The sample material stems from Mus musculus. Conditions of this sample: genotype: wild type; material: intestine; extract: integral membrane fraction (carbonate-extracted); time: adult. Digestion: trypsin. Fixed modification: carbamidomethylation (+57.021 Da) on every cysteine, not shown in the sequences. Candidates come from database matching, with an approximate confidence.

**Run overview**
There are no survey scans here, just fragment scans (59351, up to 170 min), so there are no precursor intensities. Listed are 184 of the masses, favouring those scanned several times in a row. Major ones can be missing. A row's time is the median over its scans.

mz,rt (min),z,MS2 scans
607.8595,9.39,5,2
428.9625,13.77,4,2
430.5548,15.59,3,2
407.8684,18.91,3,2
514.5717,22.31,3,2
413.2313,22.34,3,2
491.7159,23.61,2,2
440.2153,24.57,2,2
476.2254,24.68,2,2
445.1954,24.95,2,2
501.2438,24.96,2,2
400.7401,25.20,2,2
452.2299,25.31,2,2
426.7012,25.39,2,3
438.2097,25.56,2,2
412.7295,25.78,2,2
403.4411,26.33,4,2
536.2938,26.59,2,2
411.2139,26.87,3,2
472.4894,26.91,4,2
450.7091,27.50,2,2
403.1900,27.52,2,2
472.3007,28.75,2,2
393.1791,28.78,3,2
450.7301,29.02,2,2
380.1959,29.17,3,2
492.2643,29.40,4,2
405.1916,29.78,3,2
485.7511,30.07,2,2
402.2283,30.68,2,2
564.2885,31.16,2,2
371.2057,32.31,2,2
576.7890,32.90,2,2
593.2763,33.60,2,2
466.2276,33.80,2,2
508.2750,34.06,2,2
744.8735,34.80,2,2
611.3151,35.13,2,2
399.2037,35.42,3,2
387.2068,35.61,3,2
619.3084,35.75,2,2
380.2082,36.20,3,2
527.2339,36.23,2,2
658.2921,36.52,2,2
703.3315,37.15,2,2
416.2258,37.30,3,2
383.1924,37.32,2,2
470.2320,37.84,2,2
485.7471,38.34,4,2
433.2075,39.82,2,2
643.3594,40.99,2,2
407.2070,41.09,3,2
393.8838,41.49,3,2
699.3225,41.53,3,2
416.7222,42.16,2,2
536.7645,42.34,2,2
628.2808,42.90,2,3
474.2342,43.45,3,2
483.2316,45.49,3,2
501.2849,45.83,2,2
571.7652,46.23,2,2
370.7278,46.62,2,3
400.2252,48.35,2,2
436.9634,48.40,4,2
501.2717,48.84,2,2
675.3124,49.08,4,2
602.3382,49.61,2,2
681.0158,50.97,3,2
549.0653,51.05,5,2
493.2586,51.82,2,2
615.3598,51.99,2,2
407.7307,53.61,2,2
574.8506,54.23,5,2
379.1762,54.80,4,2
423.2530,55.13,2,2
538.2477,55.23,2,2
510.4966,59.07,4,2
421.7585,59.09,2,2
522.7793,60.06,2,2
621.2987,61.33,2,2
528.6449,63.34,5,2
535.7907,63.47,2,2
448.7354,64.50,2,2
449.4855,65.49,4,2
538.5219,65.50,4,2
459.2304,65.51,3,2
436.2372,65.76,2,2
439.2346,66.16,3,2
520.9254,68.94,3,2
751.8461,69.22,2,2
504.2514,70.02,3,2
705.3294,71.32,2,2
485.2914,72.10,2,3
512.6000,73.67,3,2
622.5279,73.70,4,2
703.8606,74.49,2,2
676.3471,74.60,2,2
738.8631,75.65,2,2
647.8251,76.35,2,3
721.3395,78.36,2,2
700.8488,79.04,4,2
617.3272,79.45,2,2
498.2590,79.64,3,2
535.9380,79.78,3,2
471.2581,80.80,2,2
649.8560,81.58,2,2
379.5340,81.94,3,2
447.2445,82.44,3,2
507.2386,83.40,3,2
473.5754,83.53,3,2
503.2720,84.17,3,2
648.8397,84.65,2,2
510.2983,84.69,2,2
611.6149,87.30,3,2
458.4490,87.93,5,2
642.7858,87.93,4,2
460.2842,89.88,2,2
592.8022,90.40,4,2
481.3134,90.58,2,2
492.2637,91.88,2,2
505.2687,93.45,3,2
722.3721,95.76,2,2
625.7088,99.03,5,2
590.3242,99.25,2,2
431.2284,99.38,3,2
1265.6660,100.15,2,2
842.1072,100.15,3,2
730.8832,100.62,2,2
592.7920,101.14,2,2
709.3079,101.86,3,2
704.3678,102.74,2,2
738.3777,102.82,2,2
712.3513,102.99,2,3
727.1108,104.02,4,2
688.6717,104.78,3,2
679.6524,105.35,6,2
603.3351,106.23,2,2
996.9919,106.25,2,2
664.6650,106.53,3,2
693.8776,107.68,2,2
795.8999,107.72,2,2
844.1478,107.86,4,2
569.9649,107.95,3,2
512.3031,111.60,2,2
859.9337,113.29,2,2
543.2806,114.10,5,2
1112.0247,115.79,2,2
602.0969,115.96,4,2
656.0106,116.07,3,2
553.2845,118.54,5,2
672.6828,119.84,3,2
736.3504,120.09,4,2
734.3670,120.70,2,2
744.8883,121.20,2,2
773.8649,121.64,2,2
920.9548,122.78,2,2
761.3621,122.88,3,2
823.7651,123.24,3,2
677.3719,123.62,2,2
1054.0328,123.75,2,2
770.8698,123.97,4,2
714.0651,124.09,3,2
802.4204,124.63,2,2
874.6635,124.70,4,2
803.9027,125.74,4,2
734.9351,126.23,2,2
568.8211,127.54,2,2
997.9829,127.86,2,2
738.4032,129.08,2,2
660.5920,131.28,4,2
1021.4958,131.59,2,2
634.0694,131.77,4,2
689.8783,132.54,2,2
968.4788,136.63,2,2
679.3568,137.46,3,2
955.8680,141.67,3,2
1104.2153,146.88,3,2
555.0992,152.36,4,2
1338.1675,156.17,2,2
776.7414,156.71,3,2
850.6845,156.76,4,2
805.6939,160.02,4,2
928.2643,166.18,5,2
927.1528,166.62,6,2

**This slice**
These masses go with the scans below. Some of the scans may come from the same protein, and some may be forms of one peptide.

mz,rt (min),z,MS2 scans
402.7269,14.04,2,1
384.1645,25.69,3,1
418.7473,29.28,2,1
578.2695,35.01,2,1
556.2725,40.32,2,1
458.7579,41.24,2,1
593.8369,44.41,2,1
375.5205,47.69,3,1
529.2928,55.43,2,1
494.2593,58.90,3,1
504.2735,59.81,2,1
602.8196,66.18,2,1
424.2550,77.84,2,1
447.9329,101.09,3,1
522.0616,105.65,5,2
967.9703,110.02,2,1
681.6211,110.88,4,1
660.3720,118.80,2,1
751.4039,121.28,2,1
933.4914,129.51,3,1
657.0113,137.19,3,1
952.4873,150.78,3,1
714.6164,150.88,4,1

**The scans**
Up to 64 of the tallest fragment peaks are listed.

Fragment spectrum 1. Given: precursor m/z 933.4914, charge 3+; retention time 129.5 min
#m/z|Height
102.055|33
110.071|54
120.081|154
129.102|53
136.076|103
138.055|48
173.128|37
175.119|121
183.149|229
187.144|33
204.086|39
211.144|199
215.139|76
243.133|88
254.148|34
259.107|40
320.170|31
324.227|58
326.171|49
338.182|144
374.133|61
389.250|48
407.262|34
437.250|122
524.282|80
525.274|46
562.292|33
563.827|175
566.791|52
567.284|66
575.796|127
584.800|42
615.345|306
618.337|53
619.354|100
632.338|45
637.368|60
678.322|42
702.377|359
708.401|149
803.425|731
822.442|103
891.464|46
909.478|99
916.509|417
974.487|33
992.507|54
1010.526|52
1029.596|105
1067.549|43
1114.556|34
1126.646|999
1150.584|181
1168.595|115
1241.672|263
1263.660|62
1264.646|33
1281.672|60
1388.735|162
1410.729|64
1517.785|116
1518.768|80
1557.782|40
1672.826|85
Assignments: y1 = 175.119, y3 = 389.250, y5 = 615.345, y6 = 702.377, y7 = 803.425, y8 = 916.509, y9 = 1029.596, y10 = 1126.646, y10^2 = 563.827, y11 = 1241.672, y12 = 1388.735, y13 = 1517.785, b3 = 338.182, b4 = 437.250, b5 = 524.282, b6 = 637.368, b7 = 708.401, b8 = 822.442, b9 = 909.478, b10 = 1010.526, b11 = 1067.549, b12 = 1168.595, b12^2 = 584.800, b13 = 1281.672, b14 = 1410.729, b15 = 1557.782, b16 = 1672.826, b3-H2O = 320.170, b6-H2O = 619.354, b9-H2O = 891.464, b10-H2O = 992.507, b11-H2O^2 = 525.274, b12-H2O = 1150.584, b12-H2O^2 = 575.796, b13-H2O = 1263.660, b13-NH3 = 1264.646, b13-H2O^2 = 632.338, a2 = 173.128, internal PL-CO = 183.149, internal TI-CO = 187.144, internal PL = 211.144, internal TI = 215.139, internal IE = 243.133, internal PLL = 324.227, internal DPL = 326.171, immonium E = 102.055, immonium H = 110.071, immonium F = 120.081
Best match: SIHVSLANSTGTIEFDPLLTSPETLR (0.99)
Protein: Copper-transporting ATPase 1 (Atp7a, Q64430)

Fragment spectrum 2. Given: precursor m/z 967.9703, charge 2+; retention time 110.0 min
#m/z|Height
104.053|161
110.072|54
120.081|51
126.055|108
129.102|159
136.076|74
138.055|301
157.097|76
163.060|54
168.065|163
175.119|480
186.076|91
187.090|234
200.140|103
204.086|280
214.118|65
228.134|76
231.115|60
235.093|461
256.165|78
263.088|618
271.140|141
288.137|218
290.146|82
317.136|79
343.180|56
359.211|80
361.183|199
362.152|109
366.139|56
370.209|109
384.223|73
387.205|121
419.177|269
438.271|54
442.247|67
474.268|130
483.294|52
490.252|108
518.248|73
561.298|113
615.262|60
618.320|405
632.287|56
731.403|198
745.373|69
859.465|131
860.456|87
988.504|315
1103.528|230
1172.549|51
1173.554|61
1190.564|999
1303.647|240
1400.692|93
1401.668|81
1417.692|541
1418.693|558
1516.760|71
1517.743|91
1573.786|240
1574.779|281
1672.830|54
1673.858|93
Assignments: y1 = 175.119, y2 = 290.146, y3 = 361.183, y4 = 474.268, y5 = 561.298, y6 = 618.320, y7 = 731.403, y8 = 859.465, y9 = 988.504, y10 = 1103.528, y11 = 1190.564, y12 = 1303.647, y13 = 1417.692, y14 = 1516.760, y15 = 1573.786, b2 = 263.088, b3 = 362.152, b4 = 419.177, b5 = 518.248, b6 = 632.287, b7 = 745.373, y11-H2O = 1172.549, b6-NH3 = 615.262, a2 = 235.093, a5 = 490.252, internal VG-CO = 129.102, internal VG = 157.097, internal NI-CO = 200.140, internal VN = 214.118, internal NI = 228.134, internal MV = 231.115, internal VGV = 256.165, internal GVN = 271.140, internal MVG = 288.137, internal VGVN = 370.209, internal GVNI = 384.223, internal MVGV = 387.205, immonium M = 104.053, y11-H2O 13C = 1173.554, y13 13C = 1418.693, y15 13C = 1574.779
Best match: MMVGVNISDEQLGSIADR (0.99)
Protein: Calcineurin B homologous protein 1 (Chp1, P61022)

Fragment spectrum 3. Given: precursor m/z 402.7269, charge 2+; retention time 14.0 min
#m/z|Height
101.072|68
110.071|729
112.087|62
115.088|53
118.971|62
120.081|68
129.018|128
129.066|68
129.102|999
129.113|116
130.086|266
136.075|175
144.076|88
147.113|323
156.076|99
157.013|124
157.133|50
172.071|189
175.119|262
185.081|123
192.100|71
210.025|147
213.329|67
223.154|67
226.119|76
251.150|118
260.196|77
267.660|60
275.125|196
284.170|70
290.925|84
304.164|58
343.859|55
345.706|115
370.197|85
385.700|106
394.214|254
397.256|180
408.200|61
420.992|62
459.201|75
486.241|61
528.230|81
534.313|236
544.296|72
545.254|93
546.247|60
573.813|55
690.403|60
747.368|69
Assignments: y1 = 147.113, y2 = 260.196, y3 = 397.256, y4 = 534.313, y4^2 = 267.660, y6 = 690.403, y6^2 = 345.706, b2 = 172.071, b4 = 408.200, b5 = 545.254, y1-H2O = 129.102, y1-NH3 = 130.086, b5-NH3 = 528.230, a2 = 144.076, p-NH3^2 = 394.214, internal HI-CO = 223.154, internal HI = 251.150, internal HH = 275.125, immonium H = 110.071
Best match: NGVHHIK (0.99)
Protein: Copper-transporting ATPase 1 (Atp7a, Q64430)

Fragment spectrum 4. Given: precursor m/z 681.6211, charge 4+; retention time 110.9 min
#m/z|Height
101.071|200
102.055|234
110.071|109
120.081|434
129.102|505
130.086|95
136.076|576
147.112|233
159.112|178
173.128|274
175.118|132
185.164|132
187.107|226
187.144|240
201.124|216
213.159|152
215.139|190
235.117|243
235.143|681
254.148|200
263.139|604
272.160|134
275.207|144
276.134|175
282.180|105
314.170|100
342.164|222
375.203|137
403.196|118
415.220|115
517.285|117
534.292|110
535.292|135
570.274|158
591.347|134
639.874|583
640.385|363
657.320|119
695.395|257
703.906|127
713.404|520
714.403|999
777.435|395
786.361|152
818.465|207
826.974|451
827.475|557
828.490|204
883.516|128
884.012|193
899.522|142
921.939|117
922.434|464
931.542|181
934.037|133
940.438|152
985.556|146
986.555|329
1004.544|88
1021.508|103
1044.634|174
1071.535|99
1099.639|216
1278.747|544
Assignments: y1 = 147.112, y2 = 275.207, y7 = 818.465, y8 = 931.542, y9 = 1044.634, y10^2 = 591.347, y11 = 1278.747, y11^2 = 639.874, y12^2 = 703.906, y13^2 = 777.435, y14^2 = 826.974, y15^2 = 883.516, y16^2 = 934.037, b2 = 187.107, b4 = 415.220, b6 = 657.320, b7 = 786.361, b10 = 1071.535, y1-H2O = 129.102, y1-NH3 = 130.086, y12-NH3^2 = 695.395, b3-H2O = 282.180, b9-H2O = 940.438, a2 = 159.112, internal VFQ = 375.203, immonium Q = 101.071, immonium E = 102.055, immonium H = 110.071, immonium F = 120.081, y14^2 13C = 827.475, y15^2 13C = 884.012
Best match: VSLDNQEATIVFQPHLITAEEIKK (0.99)
Protein: Copper-transporting ATPase 1 (Atp7a, Q64430)

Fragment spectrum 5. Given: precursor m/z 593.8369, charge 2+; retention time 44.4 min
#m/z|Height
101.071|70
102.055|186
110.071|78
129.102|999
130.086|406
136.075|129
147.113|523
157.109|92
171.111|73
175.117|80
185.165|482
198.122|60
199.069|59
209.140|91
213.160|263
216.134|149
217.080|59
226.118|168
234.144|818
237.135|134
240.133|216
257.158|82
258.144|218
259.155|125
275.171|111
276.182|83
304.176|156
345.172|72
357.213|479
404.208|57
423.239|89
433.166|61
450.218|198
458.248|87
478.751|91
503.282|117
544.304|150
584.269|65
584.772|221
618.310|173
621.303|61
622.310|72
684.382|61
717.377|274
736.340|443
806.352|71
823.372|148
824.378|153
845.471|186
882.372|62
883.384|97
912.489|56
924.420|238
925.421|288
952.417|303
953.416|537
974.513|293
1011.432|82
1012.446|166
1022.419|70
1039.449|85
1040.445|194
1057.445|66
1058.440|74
Assignments: y1 = 147.113, y2 = 275.171, y4 = 503.282, y5 = 618.310, y6 = 717.377, y7 = 845.471, y7^2 = 423.239, y8 = 974.513, y9^2 = 544.304, b2 = 213.160, y1-H2O = 129.102, y1-NH3 = 130.086, y2-NH3 = 258.144, y8-H2O^2 = 478.751, b5-H2O^2 = 276.182, a2 = 185.165, internal EKV = 357.213, immonium Q = 101.071, immonium E = 102.055
Best match: VLEKVDVEQK (0.99)
Protein: Calcineurin B homologous protein 1 (Chp1, P61022)
Looks chimeric with: RFPGYDSESK/2 at m/z 593.28, with y2 = 234.144, b2 = 304.176, y4 = 450.218, b4 = 458.248, b6 = 736.340, b7 = 823.372, b8 = 952.417, b9 = 1039.449

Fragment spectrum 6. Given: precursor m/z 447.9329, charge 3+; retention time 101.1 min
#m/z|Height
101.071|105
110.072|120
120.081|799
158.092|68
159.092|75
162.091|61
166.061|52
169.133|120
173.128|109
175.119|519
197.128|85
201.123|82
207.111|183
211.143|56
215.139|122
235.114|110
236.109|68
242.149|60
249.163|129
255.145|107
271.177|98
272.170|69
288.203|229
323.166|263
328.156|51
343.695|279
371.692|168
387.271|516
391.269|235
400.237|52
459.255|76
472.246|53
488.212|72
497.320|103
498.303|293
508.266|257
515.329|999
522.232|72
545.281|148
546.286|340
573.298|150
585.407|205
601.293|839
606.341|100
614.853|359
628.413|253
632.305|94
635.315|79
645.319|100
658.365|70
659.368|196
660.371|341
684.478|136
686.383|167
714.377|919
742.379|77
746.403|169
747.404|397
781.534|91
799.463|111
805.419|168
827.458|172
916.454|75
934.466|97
Assignments: y1 = 175.119, y2 = 288.203, y3 = 387.271, y4 = 515.329, y5 = 628.413, y10^2 = 614.853, b2 = 201.123, b4 = 472.246, b5 = 601.293, b6 = 714.377, b7 = 827.458, y1-NH3 = 158.092, y2-NH3 = 271.177, y4-H2O = 497.320, y4-NH3 = 498.303, y10-NH3^2 = 606.341, a2 = 173.128, a5 = 573.298, a6 = 686.383, a7 = 799.463, internal LQ = 242.149, internal SRDE = 488.212, immonium Q = 101.071
Best match: ISRDELLQVLR (0.99)
Protein: Calcineurin B homologous protein 1 (Chp1, P61022)

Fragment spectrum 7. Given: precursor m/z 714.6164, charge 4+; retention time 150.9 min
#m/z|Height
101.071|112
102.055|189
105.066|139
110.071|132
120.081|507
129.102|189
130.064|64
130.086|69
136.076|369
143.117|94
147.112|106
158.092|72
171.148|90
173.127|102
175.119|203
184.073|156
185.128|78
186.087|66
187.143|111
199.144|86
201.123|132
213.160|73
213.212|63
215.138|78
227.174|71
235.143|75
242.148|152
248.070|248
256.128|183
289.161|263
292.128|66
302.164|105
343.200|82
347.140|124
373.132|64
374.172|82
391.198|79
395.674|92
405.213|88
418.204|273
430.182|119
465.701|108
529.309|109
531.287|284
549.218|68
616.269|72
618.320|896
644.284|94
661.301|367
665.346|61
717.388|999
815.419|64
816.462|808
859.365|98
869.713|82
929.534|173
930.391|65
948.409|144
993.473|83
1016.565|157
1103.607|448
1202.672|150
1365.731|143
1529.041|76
Assignments: y1 = 175.119, y2 = 289.161, y3 = 418.204, y4 = 531.287, y5 = 618.320, y6 = 717.388, y7 = 816.462, y8 = 929.534, y9 = 1016.565, y10 = 1103.607, y11 = 1202.672, y12 = 1365.731, b2 = 248.070, b3 = 347.140, b6 = 661.301, b9 = 948.409, y1-NH3 = 158.092, b8-H2O = 859.365, b9-H2O = 930.391, internal VV-CO = 171.148, internal LS-CO = 173.127, internal AL = 185.128, internal TL-CO = 187.143, internal VV = 199.144, internal LS = 201.123, internal IV = 213.160, internal TL = 215.138, internal LQ = 242.148, internal QY = 292.128, internal TLQ = 343.200, internal QYV = 391.198, internal LQY = 405.213, immonium Q = 101.071, immonium E = 102.055, immonium Y = 136.076
Best match: SCVSNIESALSTLQYVSSIVVSLENR (0.99)
Protein: Copper-transporting ATPase 1 (Atp7a, Q64430)

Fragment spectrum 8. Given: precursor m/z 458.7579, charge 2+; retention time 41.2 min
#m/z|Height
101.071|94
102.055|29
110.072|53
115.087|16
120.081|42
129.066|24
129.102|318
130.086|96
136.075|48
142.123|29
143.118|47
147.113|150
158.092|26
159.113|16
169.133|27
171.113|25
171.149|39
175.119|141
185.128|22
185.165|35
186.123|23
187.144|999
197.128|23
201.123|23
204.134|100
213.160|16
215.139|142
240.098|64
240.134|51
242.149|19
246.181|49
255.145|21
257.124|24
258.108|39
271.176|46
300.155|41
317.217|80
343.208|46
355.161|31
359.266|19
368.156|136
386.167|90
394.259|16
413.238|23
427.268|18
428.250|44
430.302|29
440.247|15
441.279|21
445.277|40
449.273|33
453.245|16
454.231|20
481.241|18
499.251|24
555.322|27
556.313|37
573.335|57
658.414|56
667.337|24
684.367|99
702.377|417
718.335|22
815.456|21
Assignments: y1 = 147.113, y2 = 204.134, y3 = 317.217, y4 = 445.277, y5 = 573.335, y6 = 702.377, y7 = 815.456, b2 = 215.139, y1-H2O = 129.102, y1-NH3 = 130.086, y2-H2O = 186.123, y4-H2O = 427.268, y4-NH3 = 428.250, y5-NH3 = 556.313, y6-H2O = 684.367, b2-H2O = 197.128, b4-H2O = 454.231, a2 = 187.144, internal IG-CO = 143.118, internal IG = 171.113, internal EQ-H2O = 240.098, internal QI = 242.149, internal QQ = 257.124, internal EQ = 258.108, internal EQQ-H2O = 368.156, internal EQQ = 386.167, internal IEQQ = 499.251, immonium Q = 101.071, immonium E = 102.055
Best match: TIEQQIGK (0.99)
Protein: Copper-transporting ATPase 1 (Atp7a, Q64430)

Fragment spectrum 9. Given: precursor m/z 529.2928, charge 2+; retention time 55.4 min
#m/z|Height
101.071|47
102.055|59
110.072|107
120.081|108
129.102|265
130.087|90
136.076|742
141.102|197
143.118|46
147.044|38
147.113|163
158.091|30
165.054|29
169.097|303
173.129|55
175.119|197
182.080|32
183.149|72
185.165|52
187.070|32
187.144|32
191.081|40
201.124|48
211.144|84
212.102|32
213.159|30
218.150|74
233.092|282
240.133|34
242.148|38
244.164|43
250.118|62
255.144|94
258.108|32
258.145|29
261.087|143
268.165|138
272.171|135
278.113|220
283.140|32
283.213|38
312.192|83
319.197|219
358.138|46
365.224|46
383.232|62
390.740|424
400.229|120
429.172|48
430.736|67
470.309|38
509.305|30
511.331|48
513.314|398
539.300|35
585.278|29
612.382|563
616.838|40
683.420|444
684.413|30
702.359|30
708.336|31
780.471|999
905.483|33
Assignments: y1 = 175.119, y2 = 272.171, y3 = 400.229, y4 = 513.314, y5 = 612.382, y6 = 683.420, y7 = 780.471, y7^2 = 390.740, b2 = 278.113, y1-NH3 = 158.091, y2-NH3 = 255.144, b2-NH3 = 261.087, b3-NH3 = 358.138, b4-NH3 = 429.172, a2 = 250.118, internal PA-CO = 141.102, internal PA = 169.097, internal VI-CO = 185.165, internal NP = 212.102, internal VI = 213.159, internal IQ = 242.148, internal PAV = 268.165, internal NPA = 283.140, internal PAVIQ = 509.305, immonium Q = 101.071, immonium Y = 136.076
Best match: YNPAVIQPR (0.99)
Protein: Copper-transporting ATPase 1 (Atp7a, Q64430)

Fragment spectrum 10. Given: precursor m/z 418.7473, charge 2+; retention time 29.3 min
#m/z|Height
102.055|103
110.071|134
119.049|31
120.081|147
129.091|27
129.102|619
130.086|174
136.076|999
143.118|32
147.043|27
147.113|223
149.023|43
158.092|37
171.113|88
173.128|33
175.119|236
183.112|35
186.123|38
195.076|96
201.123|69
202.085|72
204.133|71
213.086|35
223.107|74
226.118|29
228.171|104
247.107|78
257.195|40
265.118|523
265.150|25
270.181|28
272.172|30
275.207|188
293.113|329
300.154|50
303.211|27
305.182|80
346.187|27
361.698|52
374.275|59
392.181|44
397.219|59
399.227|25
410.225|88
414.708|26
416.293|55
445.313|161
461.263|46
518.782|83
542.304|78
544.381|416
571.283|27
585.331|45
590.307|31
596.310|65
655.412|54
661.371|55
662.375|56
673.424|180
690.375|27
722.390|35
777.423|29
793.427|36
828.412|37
Assignments: y1 = 147.113, y2 = 275.207, y3 = 374.275, y4 = 445.313, y5 = 544.381, y6 = 673.424, b2 = 293.113, b3 = 392.181, b6 = 690.375, y1-H2O = 129.102, y1-NH3 = 130.086, y2-H2O = 257.195, y6-H2O = 655.412, a2 = 265.118, internal VA-CO = 143.118, internal VA = 171.113, internal VK = 228.171, internal VAV = 270.181, internal EVA = 300.154, immonium E = 102.055, immonium Y = 136.076
Best match: YEVAVKK (0.99)
Protein: Peroxisomal acyl-coenzyme A oxidase 1 (Acox1, Q9R0H0)

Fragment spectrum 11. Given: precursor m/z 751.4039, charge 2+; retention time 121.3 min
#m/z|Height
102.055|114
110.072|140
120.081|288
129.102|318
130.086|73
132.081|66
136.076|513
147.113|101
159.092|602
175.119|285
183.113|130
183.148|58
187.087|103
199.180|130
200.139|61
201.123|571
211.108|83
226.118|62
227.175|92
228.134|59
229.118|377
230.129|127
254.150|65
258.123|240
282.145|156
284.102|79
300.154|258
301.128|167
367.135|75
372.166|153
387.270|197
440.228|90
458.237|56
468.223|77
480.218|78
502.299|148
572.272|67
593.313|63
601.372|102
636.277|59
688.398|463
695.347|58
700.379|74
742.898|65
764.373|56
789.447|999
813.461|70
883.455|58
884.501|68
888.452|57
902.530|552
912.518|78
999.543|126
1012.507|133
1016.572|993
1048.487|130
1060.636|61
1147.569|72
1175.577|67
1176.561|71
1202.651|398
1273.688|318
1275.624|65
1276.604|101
Assignments: y1 = 175.119, y3 = 387.270, y4 = 502.299, y5 = 601.372, y6 = 688.398, y7 = 789.447, y8 = 902.530, y9 = 1016.572, y10 = 1202.651, y11 = 1273.688, b2 = 229.118, b3 = 300.154, y9-NH3 = 999.543, y10-NH3^2 = 593.313, b2-H2O = 211.108, b3-H2O = 282.145, b4-H2O = 468.223, b6-H2O = 695.347, a1 = 102.055, a2 = 201.123, internal NL-CO = 200.139, internal NL = 228.134, internal AW-CO = 230.129, internal AW = 258.123, internal WN = 301.128, internal AWN = 372.166, immonium W = 159.092
Best match: EVAWNLTSVDLVR (0.99)
Protein: Peroxisomal acyl-coenzyme A oxidase 1 (Acox1, Q9R0H0)

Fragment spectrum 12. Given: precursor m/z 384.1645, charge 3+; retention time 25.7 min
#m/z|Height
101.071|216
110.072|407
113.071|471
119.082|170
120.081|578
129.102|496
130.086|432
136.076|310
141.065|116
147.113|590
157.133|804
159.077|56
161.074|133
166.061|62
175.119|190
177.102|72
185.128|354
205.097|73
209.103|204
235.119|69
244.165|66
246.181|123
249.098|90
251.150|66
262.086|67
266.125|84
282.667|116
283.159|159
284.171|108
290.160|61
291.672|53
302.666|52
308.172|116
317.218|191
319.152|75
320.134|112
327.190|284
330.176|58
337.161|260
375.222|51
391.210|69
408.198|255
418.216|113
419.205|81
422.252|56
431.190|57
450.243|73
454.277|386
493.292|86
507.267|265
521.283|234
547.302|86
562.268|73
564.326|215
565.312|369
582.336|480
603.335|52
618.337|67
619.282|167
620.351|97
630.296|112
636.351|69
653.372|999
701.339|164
Assignments: y1 = 147.113, y2 = 284.171, y5 = 630.296, y6 = 701.339, y7^2 = 431.190, y1-H2O = 129.102, y1-NH3 = 130.086, a2 = 161.074, immonium H = 110.072
Best match: GMTCASCVHK (0.99)
Protein: Copper-transporting ATPase 1 (Atp7a, Q64430)

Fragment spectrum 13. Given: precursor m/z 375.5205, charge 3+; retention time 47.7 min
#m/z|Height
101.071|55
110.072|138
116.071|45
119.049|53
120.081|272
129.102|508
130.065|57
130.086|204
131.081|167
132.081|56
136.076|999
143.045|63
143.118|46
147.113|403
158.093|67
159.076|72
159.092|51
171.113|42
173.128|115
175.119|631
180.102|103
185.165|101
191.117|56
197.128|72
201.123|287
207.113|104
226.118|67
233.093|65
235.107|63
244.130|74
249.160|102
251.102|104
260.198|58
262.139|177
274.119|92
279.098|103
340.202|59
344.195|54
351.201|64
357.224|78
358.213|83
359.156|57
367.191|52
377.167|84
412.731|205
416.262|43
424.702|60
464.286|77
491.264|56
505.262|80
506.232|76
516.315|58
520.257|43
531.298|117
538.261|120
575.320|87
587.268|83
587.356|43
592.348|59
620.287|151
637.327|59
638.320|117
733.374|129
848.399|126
Assignments: y1 = 147.113, y2 = 262.139, y3 = 377.167, y6 = 733.374, y6^2 = 367.191, y7 = 848.399, y7^2 = 424.702, y8^2 = 506.232, b4 = 505.262, b5 = 620.287, y1-H2O = 129.102, y1-NH3 = 130.086, y2-H2O = 244.130, y3-H2O = 359.156, a2 = 249.160, immonium Y = 136.076
Best match: LYDLDKDDK (0.99)
Protein: Calcineurin B homologous protein 1 (Chp1, P61022)

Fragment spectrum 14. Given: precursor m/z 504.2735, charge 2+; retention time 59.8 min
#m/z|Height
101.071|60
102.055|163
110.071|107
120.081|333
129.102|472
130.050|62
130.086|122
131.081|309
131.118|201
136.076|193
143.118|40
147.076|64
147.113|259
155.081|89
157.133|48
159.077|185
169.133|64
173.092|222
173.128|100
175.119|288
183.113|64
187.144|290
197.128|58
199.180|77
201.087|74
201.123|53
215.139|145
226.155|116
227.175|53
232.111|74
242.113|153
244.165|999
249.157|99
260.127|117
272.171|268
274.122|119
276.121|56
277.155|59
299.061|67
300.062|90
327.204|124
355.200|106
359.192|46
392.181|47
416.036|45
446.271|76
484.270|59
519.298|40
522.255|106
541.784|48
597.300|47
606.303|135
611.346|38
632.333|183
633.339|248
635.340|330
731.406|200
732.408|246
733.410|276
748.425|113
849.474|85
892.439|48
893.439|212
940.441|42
Assignments: y1 = 147.113, y2 = 244.165, y3 = 359.192, y4 = 522.255, y5 = 635.340, y6 = 748.425, y7 = 849.474, b2 = 159.077, b3 = 260.127, y1-H2O = 129.102, y1-NH3 = 130.086, y2-H2O = 226.155, y6-NH3 = 731.406, b3-H2O = 242.113, b4-H2O = 355.200, a2 = 131.081, internal IYD = 392.181, immonium Y = 136.076
Best match: SATIIYDPK (0.99)
Protein: Copper-transporting ATPase 1 (Atp7a, Q64430)

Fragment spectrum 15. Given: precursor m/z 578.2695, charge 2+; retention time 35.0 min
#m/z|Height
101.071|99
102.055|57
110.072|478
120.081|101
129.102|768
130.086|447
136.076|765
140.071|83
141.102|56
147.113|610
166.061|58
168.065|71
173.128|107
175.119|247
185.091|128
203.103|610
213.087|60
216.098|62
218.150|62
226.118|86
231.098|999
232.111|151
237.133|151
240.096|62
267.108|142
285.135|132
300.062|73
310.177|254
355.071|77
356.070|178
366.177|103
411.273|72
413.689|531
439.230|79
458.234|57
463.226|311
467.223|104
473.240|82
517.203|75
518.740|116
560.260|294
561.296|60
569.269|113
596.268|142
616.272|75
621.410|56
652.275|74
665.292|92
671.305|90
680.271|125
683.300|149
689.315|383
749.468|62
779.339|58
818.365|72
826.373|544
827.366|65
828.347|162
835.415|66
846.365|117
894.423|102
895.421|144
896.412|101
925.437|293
Assignments: y1 = 147.113, y2 = 310.177, y3 = 473.240, y5 = 689.315, y6 = 826.373, y6^2 = 413.689, y7 = 925.437, y7^2 = 463.226, b2 = 231.098, b4 = 467.223, b5 = 596.268, b6 = 683.300, b7 = 846.365, y1-H2O = 129.102, y1-NH3 = 130.086, y5-H2O = 671.305, y8-H2O^2 = 518.740, b2-H2O = 213.087, b6-H2O = 665.292, b7-H2O = 828.347, a2 = 203.103, a4 = 439.230, a7 = 818.365, p-H2O^2 = 569.269, internal VH = 237.133, internal HE = 267.108, internal EVH = 366.177, internal HESY = 517.203, immonium E = 102.055, immonium H = 110.072, immonium Y = 136.076
Best match: TEVHESYYK (0.99)
Protein: Peroxisomal acyl-coenzyme A oxidase 1 (Acox1, Q9R0H0)

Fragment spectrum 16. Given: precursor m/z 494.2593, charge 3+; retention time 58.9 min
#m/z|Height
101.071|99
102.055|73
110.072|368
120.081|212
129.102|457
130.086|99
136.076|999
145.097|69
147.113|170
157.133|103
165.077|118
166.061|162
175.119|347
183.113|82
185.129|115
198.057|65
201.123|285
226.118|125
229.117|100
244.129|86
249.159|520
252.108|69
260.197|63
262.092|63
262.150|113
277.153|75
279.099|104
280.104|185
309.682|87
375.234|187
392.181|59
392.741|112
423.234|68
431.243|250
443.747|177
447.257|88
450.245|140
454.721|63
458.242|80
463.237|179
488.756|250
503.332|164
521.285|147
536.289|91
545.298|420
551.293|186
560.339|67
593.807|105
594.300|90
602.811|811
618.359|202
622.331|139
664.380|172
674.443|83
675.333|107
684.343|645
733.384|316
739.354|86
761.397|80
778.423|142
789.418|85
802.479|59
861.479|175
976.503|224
Compared with scan 13, this peptide measures about 356.22 Da heavier. Moved by the same mass, divided by the ion's charge: scan 13's y1 to 503.332 (y4 here), y2 to 618.359 (y5 here), y3 to 733.384 (y6 here), y6^2 to 545.298 (y9^2 here), y7^2 to 602.811 (y10^2 here).
Assignments: y1 = 175.119, y2 = 262.150, y3 = 375.234, y4 = 503.332, y5 = 618.359, y5^2 = 309.682, y6 = 733.384, y7 = 861.479, y7^2 = 431.243, y8 = 976.503, y8^2 = 488.756, y9^2 = 545.298, y10^2 = 602.811, y11^2 = 684.343, b2 = 277.153, b3 = 392.181, y9-H2O^2 = 536.289, y10-H2O^2 = 593.807, y10-NH3^2 = 594.300, y11-H2O^2 = 675.333, a2 = 249.159, internal IS-H2O = 183.113, internal IS = 201.123, internal DL = 229.117, internal DK = 244.129, internal YD = 279.099, immonium Y = 136.076
Best match: LYDLDKDDKISR (0.99)
Protein: Calcineurin B homologous protein 1 (Chp1, P61022)

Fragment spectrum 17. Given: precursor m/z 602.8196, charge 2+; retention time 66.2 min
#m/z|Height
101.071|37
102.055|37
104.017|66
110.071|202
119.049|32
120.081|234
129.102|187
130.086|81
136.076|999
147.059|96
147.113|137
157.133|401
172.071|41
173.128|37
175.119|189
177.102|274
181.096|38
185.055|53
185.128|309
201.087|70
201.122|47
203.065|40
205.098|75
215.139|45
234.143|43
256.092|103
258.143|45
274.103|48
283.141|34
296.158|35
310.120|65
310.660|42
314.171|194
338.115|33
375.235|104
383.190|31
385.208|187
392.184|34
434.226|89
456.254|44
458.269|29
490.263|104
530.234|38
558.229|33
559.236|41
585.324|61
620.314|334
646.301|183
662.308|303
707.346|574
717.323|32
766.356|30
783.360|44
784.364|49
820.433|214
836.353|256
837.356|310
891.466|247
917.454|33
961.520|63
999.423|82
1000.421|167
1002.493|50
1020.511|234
Assignments: y1 = 175.119, y5 = 620.314, y5^2 = 310.660, y6 = 707.346, y7 = 820.433, y8 = 891.466, y9 = 1020.511, b2 = 185.128, b3 = 314.171, b4 = 385.208, b6 = 585.324, y9-H2O = 1002.493, b3-H2O = 296.158, a2 = 157.133, internal IS-CO = 173.128, internal EA = 201.087, internal IS = 201.122, internal PGQ = 283.141, immonium Q = 101.071, immonium E = 102.055, immonium Y = 136.076
Best match: AIEAISPGQYR (0.99)
Protein: Copper-transporting ATPase 1 (Atp7a, Q64430)

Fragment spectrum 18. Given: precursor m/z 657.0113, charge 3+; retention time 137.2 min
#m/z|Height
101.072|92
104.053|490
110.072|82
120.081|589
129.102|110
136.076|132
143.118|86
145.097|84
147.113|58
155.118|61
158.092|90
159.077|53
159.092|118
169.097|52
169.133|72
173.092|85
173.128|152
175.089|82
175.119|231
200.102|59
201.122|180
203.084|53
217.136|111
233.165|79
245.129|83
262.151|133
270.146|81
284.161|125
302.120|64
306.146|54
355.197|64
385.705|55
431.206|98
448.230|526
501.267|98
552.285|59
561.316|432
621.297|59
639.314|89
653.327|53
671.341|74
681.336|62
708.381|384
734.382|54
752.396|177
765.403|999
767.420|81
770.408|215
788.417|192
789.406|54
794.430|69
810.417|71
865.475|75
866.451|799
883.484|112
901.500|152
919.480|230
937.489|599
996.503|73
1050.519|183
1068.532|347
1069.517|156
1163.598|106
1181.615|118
Assignments: y1 = 175.119, y2 = 262.151, y3 = 448.230, y4 = 561.316, y5 = 708.381, y6 = 765.403, y7 = 866.451, y8 = 937.489, y9 = 1068.532, y10 = 1181.615, b2 = 201.122, b5 = 501.267, b8 = 788.417, b9 = 901.500, y1-NH3 = 158.092, y3-NH3 = 431.206, y8-H2O = 919.480, y9-H2O = 1050.519, y10-H2O = 1163.598, b3-H2O = 284.161, b4-H2O = 355.197, b7-H2O = 671.341, b8-H2O = 770.408, b9-H2O = 883.484, a2 = 173.128, internal TA-CO = 145.097, internal TG = 159.077, internal TA = 173.092, internal MA-CO = 175.089, internal AQ = 200.102, internal MA = 203.084, internal TGF = 306.146, immonium Q = 101.072, immonium M = 104.053, immonium F = 120.081, immonium W = 159.092
Best match: LSTAQSTVLMATGFIWSR (0.99)
Protein: Mitochondrial pyruvate carrier 2 (Mpc2, Q9D023)

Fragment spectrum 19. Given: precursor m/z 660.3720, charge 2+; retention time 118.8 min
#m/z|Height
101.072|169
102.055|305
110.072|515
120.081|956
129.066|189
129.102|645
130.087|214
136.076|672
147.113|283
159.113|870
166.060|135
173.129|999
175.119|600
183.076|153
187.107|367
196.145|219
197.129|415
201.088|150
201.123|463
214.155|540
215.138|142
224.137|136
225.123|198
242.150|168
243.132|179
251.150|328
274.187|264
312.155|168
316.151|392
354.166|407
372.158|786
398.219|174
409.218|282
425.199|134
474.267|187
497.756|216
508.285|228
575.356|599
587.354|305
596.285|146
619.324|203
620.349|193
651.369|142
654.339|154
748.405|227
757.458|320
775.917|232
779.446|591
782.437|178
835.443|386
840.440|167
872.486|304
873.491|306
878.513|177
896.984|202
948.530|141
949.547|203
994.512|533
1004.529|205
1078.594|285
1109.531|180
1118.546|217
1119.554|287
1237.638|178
Assignments: y1 = 147.113, y5 = 575.356, y7 = 779.446, y8 = 878.513, y9 = 949.547, y10 = 1078.594, b2 = 242.150, y1-H2O = 129.102, y1-NH3 = 130.087, b2-H2O = 224.137, b2-NH3 = 225.123, b3-NH3 = 354.166, b4-NH3 = 425.199, a1 = 101.072, a2 = 214.155, p-H2O^2 = 651.369, immonium E = 102.055, immonium F = 120.081
Best match: QIEAVGFPAFIK (0.99)
Protein: Copper-transporting ATPase 1 (Atp7a, Q64430)

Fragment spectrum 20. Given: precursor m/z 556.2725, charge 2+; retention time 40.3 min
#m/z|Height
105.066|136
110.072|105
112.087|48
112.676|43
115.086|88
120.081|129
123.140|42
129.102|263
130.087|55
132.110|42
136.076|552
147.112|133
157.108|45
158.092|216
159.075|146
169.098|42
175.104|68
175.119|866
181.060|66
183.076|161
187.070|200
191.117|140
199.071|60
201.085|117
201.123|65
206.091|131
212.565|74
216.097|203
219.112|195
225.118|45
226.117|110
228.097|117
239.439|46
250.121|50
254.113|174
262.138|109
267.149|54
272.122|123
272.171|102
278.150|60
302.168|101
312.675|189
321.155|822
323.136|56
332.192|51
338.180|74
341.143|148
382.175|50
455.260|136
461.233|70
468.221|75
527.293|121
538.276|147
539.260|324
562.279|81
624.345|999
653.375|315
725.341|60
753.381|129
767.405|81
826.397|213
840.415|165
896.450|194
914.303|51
Assignments: y1 = 175.119, y2 = 272.171, y5 = 527.293, y6 = 624.345, y6^2 = 312.675, y7 = 753.381, y8 = 840.415, b2 = 201.085, b3 = 272.122, y1-H2O = 157.108, y1-NH3 = 158.092, b2-H2O = 183.076, b3-H2O = 254.113, b4-H2O = 341.143, immonium R-NH3 = 112.087
Best match: [+42.0106]-ASASEPPASPR (0.99)
Protein: Ras-related protein Rab-3D (Rab3d, P35276)

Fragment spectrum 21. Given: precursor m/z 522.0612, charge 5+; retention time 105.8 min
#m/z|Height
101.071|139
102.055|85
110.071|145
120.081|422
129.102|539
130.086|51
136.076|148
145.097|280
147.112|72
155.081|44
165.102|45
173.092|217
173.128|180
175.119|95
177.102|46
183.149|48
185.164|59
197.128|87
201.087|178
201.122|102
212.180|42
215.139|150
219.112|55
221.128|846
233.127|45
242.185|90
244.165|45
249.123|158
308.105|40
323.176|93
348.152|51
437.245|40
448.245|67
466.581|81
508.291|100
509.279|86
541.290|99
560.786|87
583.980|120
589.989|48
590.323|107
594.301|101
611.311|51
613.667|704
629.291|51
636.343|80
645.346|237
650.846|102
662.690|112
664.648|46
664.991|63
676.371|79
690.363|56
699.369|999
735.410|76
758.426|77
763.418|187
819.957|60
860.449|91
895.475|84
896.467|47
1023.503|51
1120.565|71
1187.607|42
Assignments: none
Best match: unidentified

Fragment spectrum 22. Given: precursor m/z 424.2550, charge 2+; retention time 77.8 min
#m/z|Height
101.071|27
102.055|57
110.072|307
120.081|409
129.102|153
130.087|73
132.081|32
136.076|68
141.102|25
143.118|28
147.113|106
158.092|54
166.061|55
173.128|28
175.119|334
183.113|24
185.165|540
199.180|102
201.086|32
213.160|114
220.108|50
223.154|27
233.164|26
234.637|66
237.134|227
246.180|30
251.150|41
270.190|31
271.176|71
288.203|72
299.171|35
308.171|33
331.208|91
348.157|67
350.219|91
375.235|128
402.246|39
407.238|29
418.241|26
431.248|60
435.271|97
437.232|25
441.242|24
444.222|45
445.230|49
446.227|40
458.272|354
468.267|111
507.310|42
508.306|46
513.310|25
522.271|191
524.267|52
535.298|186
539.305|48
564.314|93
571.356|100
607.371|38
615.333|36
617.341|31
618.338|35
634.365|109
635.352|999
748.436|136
Assignments: y1 = 175.119, y2 = 288.203, y3 = 435.271, y4 = 564.314, y5 = 635.352, y6 = 748.436, b2 = 213.160, y1-NH3 = 158.092, y2-H2O = 270.190, y2-NH3 = 271.176, y3-NH3 = 418.241, y5-H2O = 617.341, a2 = 185.165, internal AE = 201.086, internal AEF = 348.157, immonium E = 102.055, immonium F = 120.081
Best match: VIAEFIR (0.99)
Protein: Copper-transporting ATPase 1 (Atp7a, Q64430)

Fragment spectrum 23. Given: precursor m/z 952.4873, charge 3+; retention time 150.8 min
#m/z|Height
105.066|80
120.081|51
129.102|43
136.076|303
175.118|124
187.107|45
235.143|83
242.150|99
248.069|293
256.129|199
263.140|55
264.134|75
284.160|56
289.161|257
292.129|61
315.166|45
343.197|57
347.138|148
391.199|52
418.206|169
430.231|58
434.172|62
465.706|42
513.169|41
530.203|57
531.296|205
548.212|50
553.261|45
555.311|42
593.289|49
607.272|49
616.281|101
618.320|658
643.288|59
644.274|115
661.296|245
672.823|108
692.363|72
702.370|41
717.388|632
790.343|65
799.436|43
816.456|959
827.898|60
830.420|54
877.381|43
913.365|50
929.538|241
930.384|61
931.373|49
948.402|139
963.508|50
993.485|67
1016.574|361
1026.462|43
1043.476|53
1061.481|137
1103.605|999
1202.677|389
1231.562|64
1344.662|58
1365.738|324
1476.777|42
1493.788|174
The same neutral mass as scan 7, at another charge and at about the same time. Recurring here: scan 7's y5, y6, y7, y8, y9, y10, y11 and y12.
Assignments: y1 = 175.118, y2 = 289.161, y3 = 418.206, y5 = 618.320, y6 = 717.388, y7 = 816.456, y8 = 929.538, y9 = 1016.574, y10 = 1103.605, y11 = 1202.677, y12 = 1365.738, y13 = 1493.788, b2 = 248.069, b3 = 347.138, b4 = 434.172, b5 = 548.212, b6 = 661.296, b7 = 790.343, b9 = 948.402, y7-NH3 = 799.436, y13-NH3 = 1476.777, b5-H2O = 530.203, b6-H2O = 643.288, b6-NH3 = 644.274, b9-NH3 = 931.373, b10-H2O = 1043.476, b12-H2O = 1231.562, internal VS = 187.107, internal YV-CO = 235.143, internal LQ = 242.150, internal YV = 263.140, internal QY-CO = 264.134, internal QY = 292.129, internal SNI = 315.166, internal TLQ = 343.197, internal QYV = 391.199, internal STLQ = 430.231, immonium Y = 136.076
Best match: SCVSNIESALSTLQYVSSIVVSLENR (0.99)
Protein: Copper-transporting ATPase 1 (Atp7a, Q64430)

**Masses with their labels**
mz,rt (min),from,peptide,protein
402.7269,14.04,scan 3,NGVHHIK,Atp7a
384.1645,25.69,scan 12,GMTCASCVHK,Atp7a
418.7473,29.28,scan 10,YEVAVKK,Acox1
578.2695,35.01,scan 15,TEVHESYYK,Acox1
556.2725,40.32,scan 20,[+42.0106]-ASASEPPASPR,Rab3d
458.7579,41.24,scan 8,TIEQQIGK,Atp7a
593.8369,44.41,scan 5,VLEKVDVEQK,Chp1
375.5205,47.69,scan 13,LYDLDKDDK,Chp1
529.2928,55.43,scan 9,YNPAVIQPR,Atp7a
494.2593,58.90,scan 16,LYDLDKDDKISR,Chp1
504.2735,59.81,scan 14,SATIIYDPK,Atp7a
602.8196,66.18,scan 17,AIEAISPGQYR,Atp7a
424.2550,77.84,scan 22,VIAEFIR,Atp7a
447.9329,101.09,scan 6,ISRDELLQVLR,Chp1
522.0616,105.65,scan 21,unknown,-
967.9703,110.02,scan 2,MMVGVNISDEQLGSIADR,Chp1
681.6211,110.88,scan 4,VSLDNQEATIVFQPHLITAEEIKK,Atp7a
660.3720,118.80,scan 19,QIEAVGFPAFIK,Atp7a
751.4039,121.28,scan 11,EVAWNLTSVDLVR,Acox1
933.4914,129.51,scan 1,SIHVSLANSTGTIEFDPLLTSPETLR,Atp7a
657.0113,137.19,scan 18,LSTAQSTVLMATGFIWSR,Mpc2
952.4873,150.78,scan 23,SCVSNIESALSTLQYVSSIVVSLENR,Atp7a
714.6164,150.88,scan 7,SCVSNIESALSTLQYVSSIVVSLENR,Atp7a

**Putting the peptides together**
- Scans 1, 3, 4, 7, 8, 9, 12, 14, 17, 19, 22 and 23: 11 peptides of Copper-transporting ATPase 1 (Atp7a, Q64430). These scans cover residues 25-32, 34-40, 47-55, 204-239, 290-315, 334-344, 407-432, 523-538 and 563-572 of its 1491 residues.
- Scans 2, 5, 6, 13 and 16: 5 peptides of Calcineurin B homologous protein 1 (Chp1, P61022). These scans cover residues 121-158 and 179-188 of its 195 residues.
- Scans 10, 11 and 15: 3 peptides of Peroxisomal acyl-coenzyme A oxidase 1 (Acox1, Q9R0H0). These scans cover residues 60-66, 513-525 and 644-652 of its 661 residues.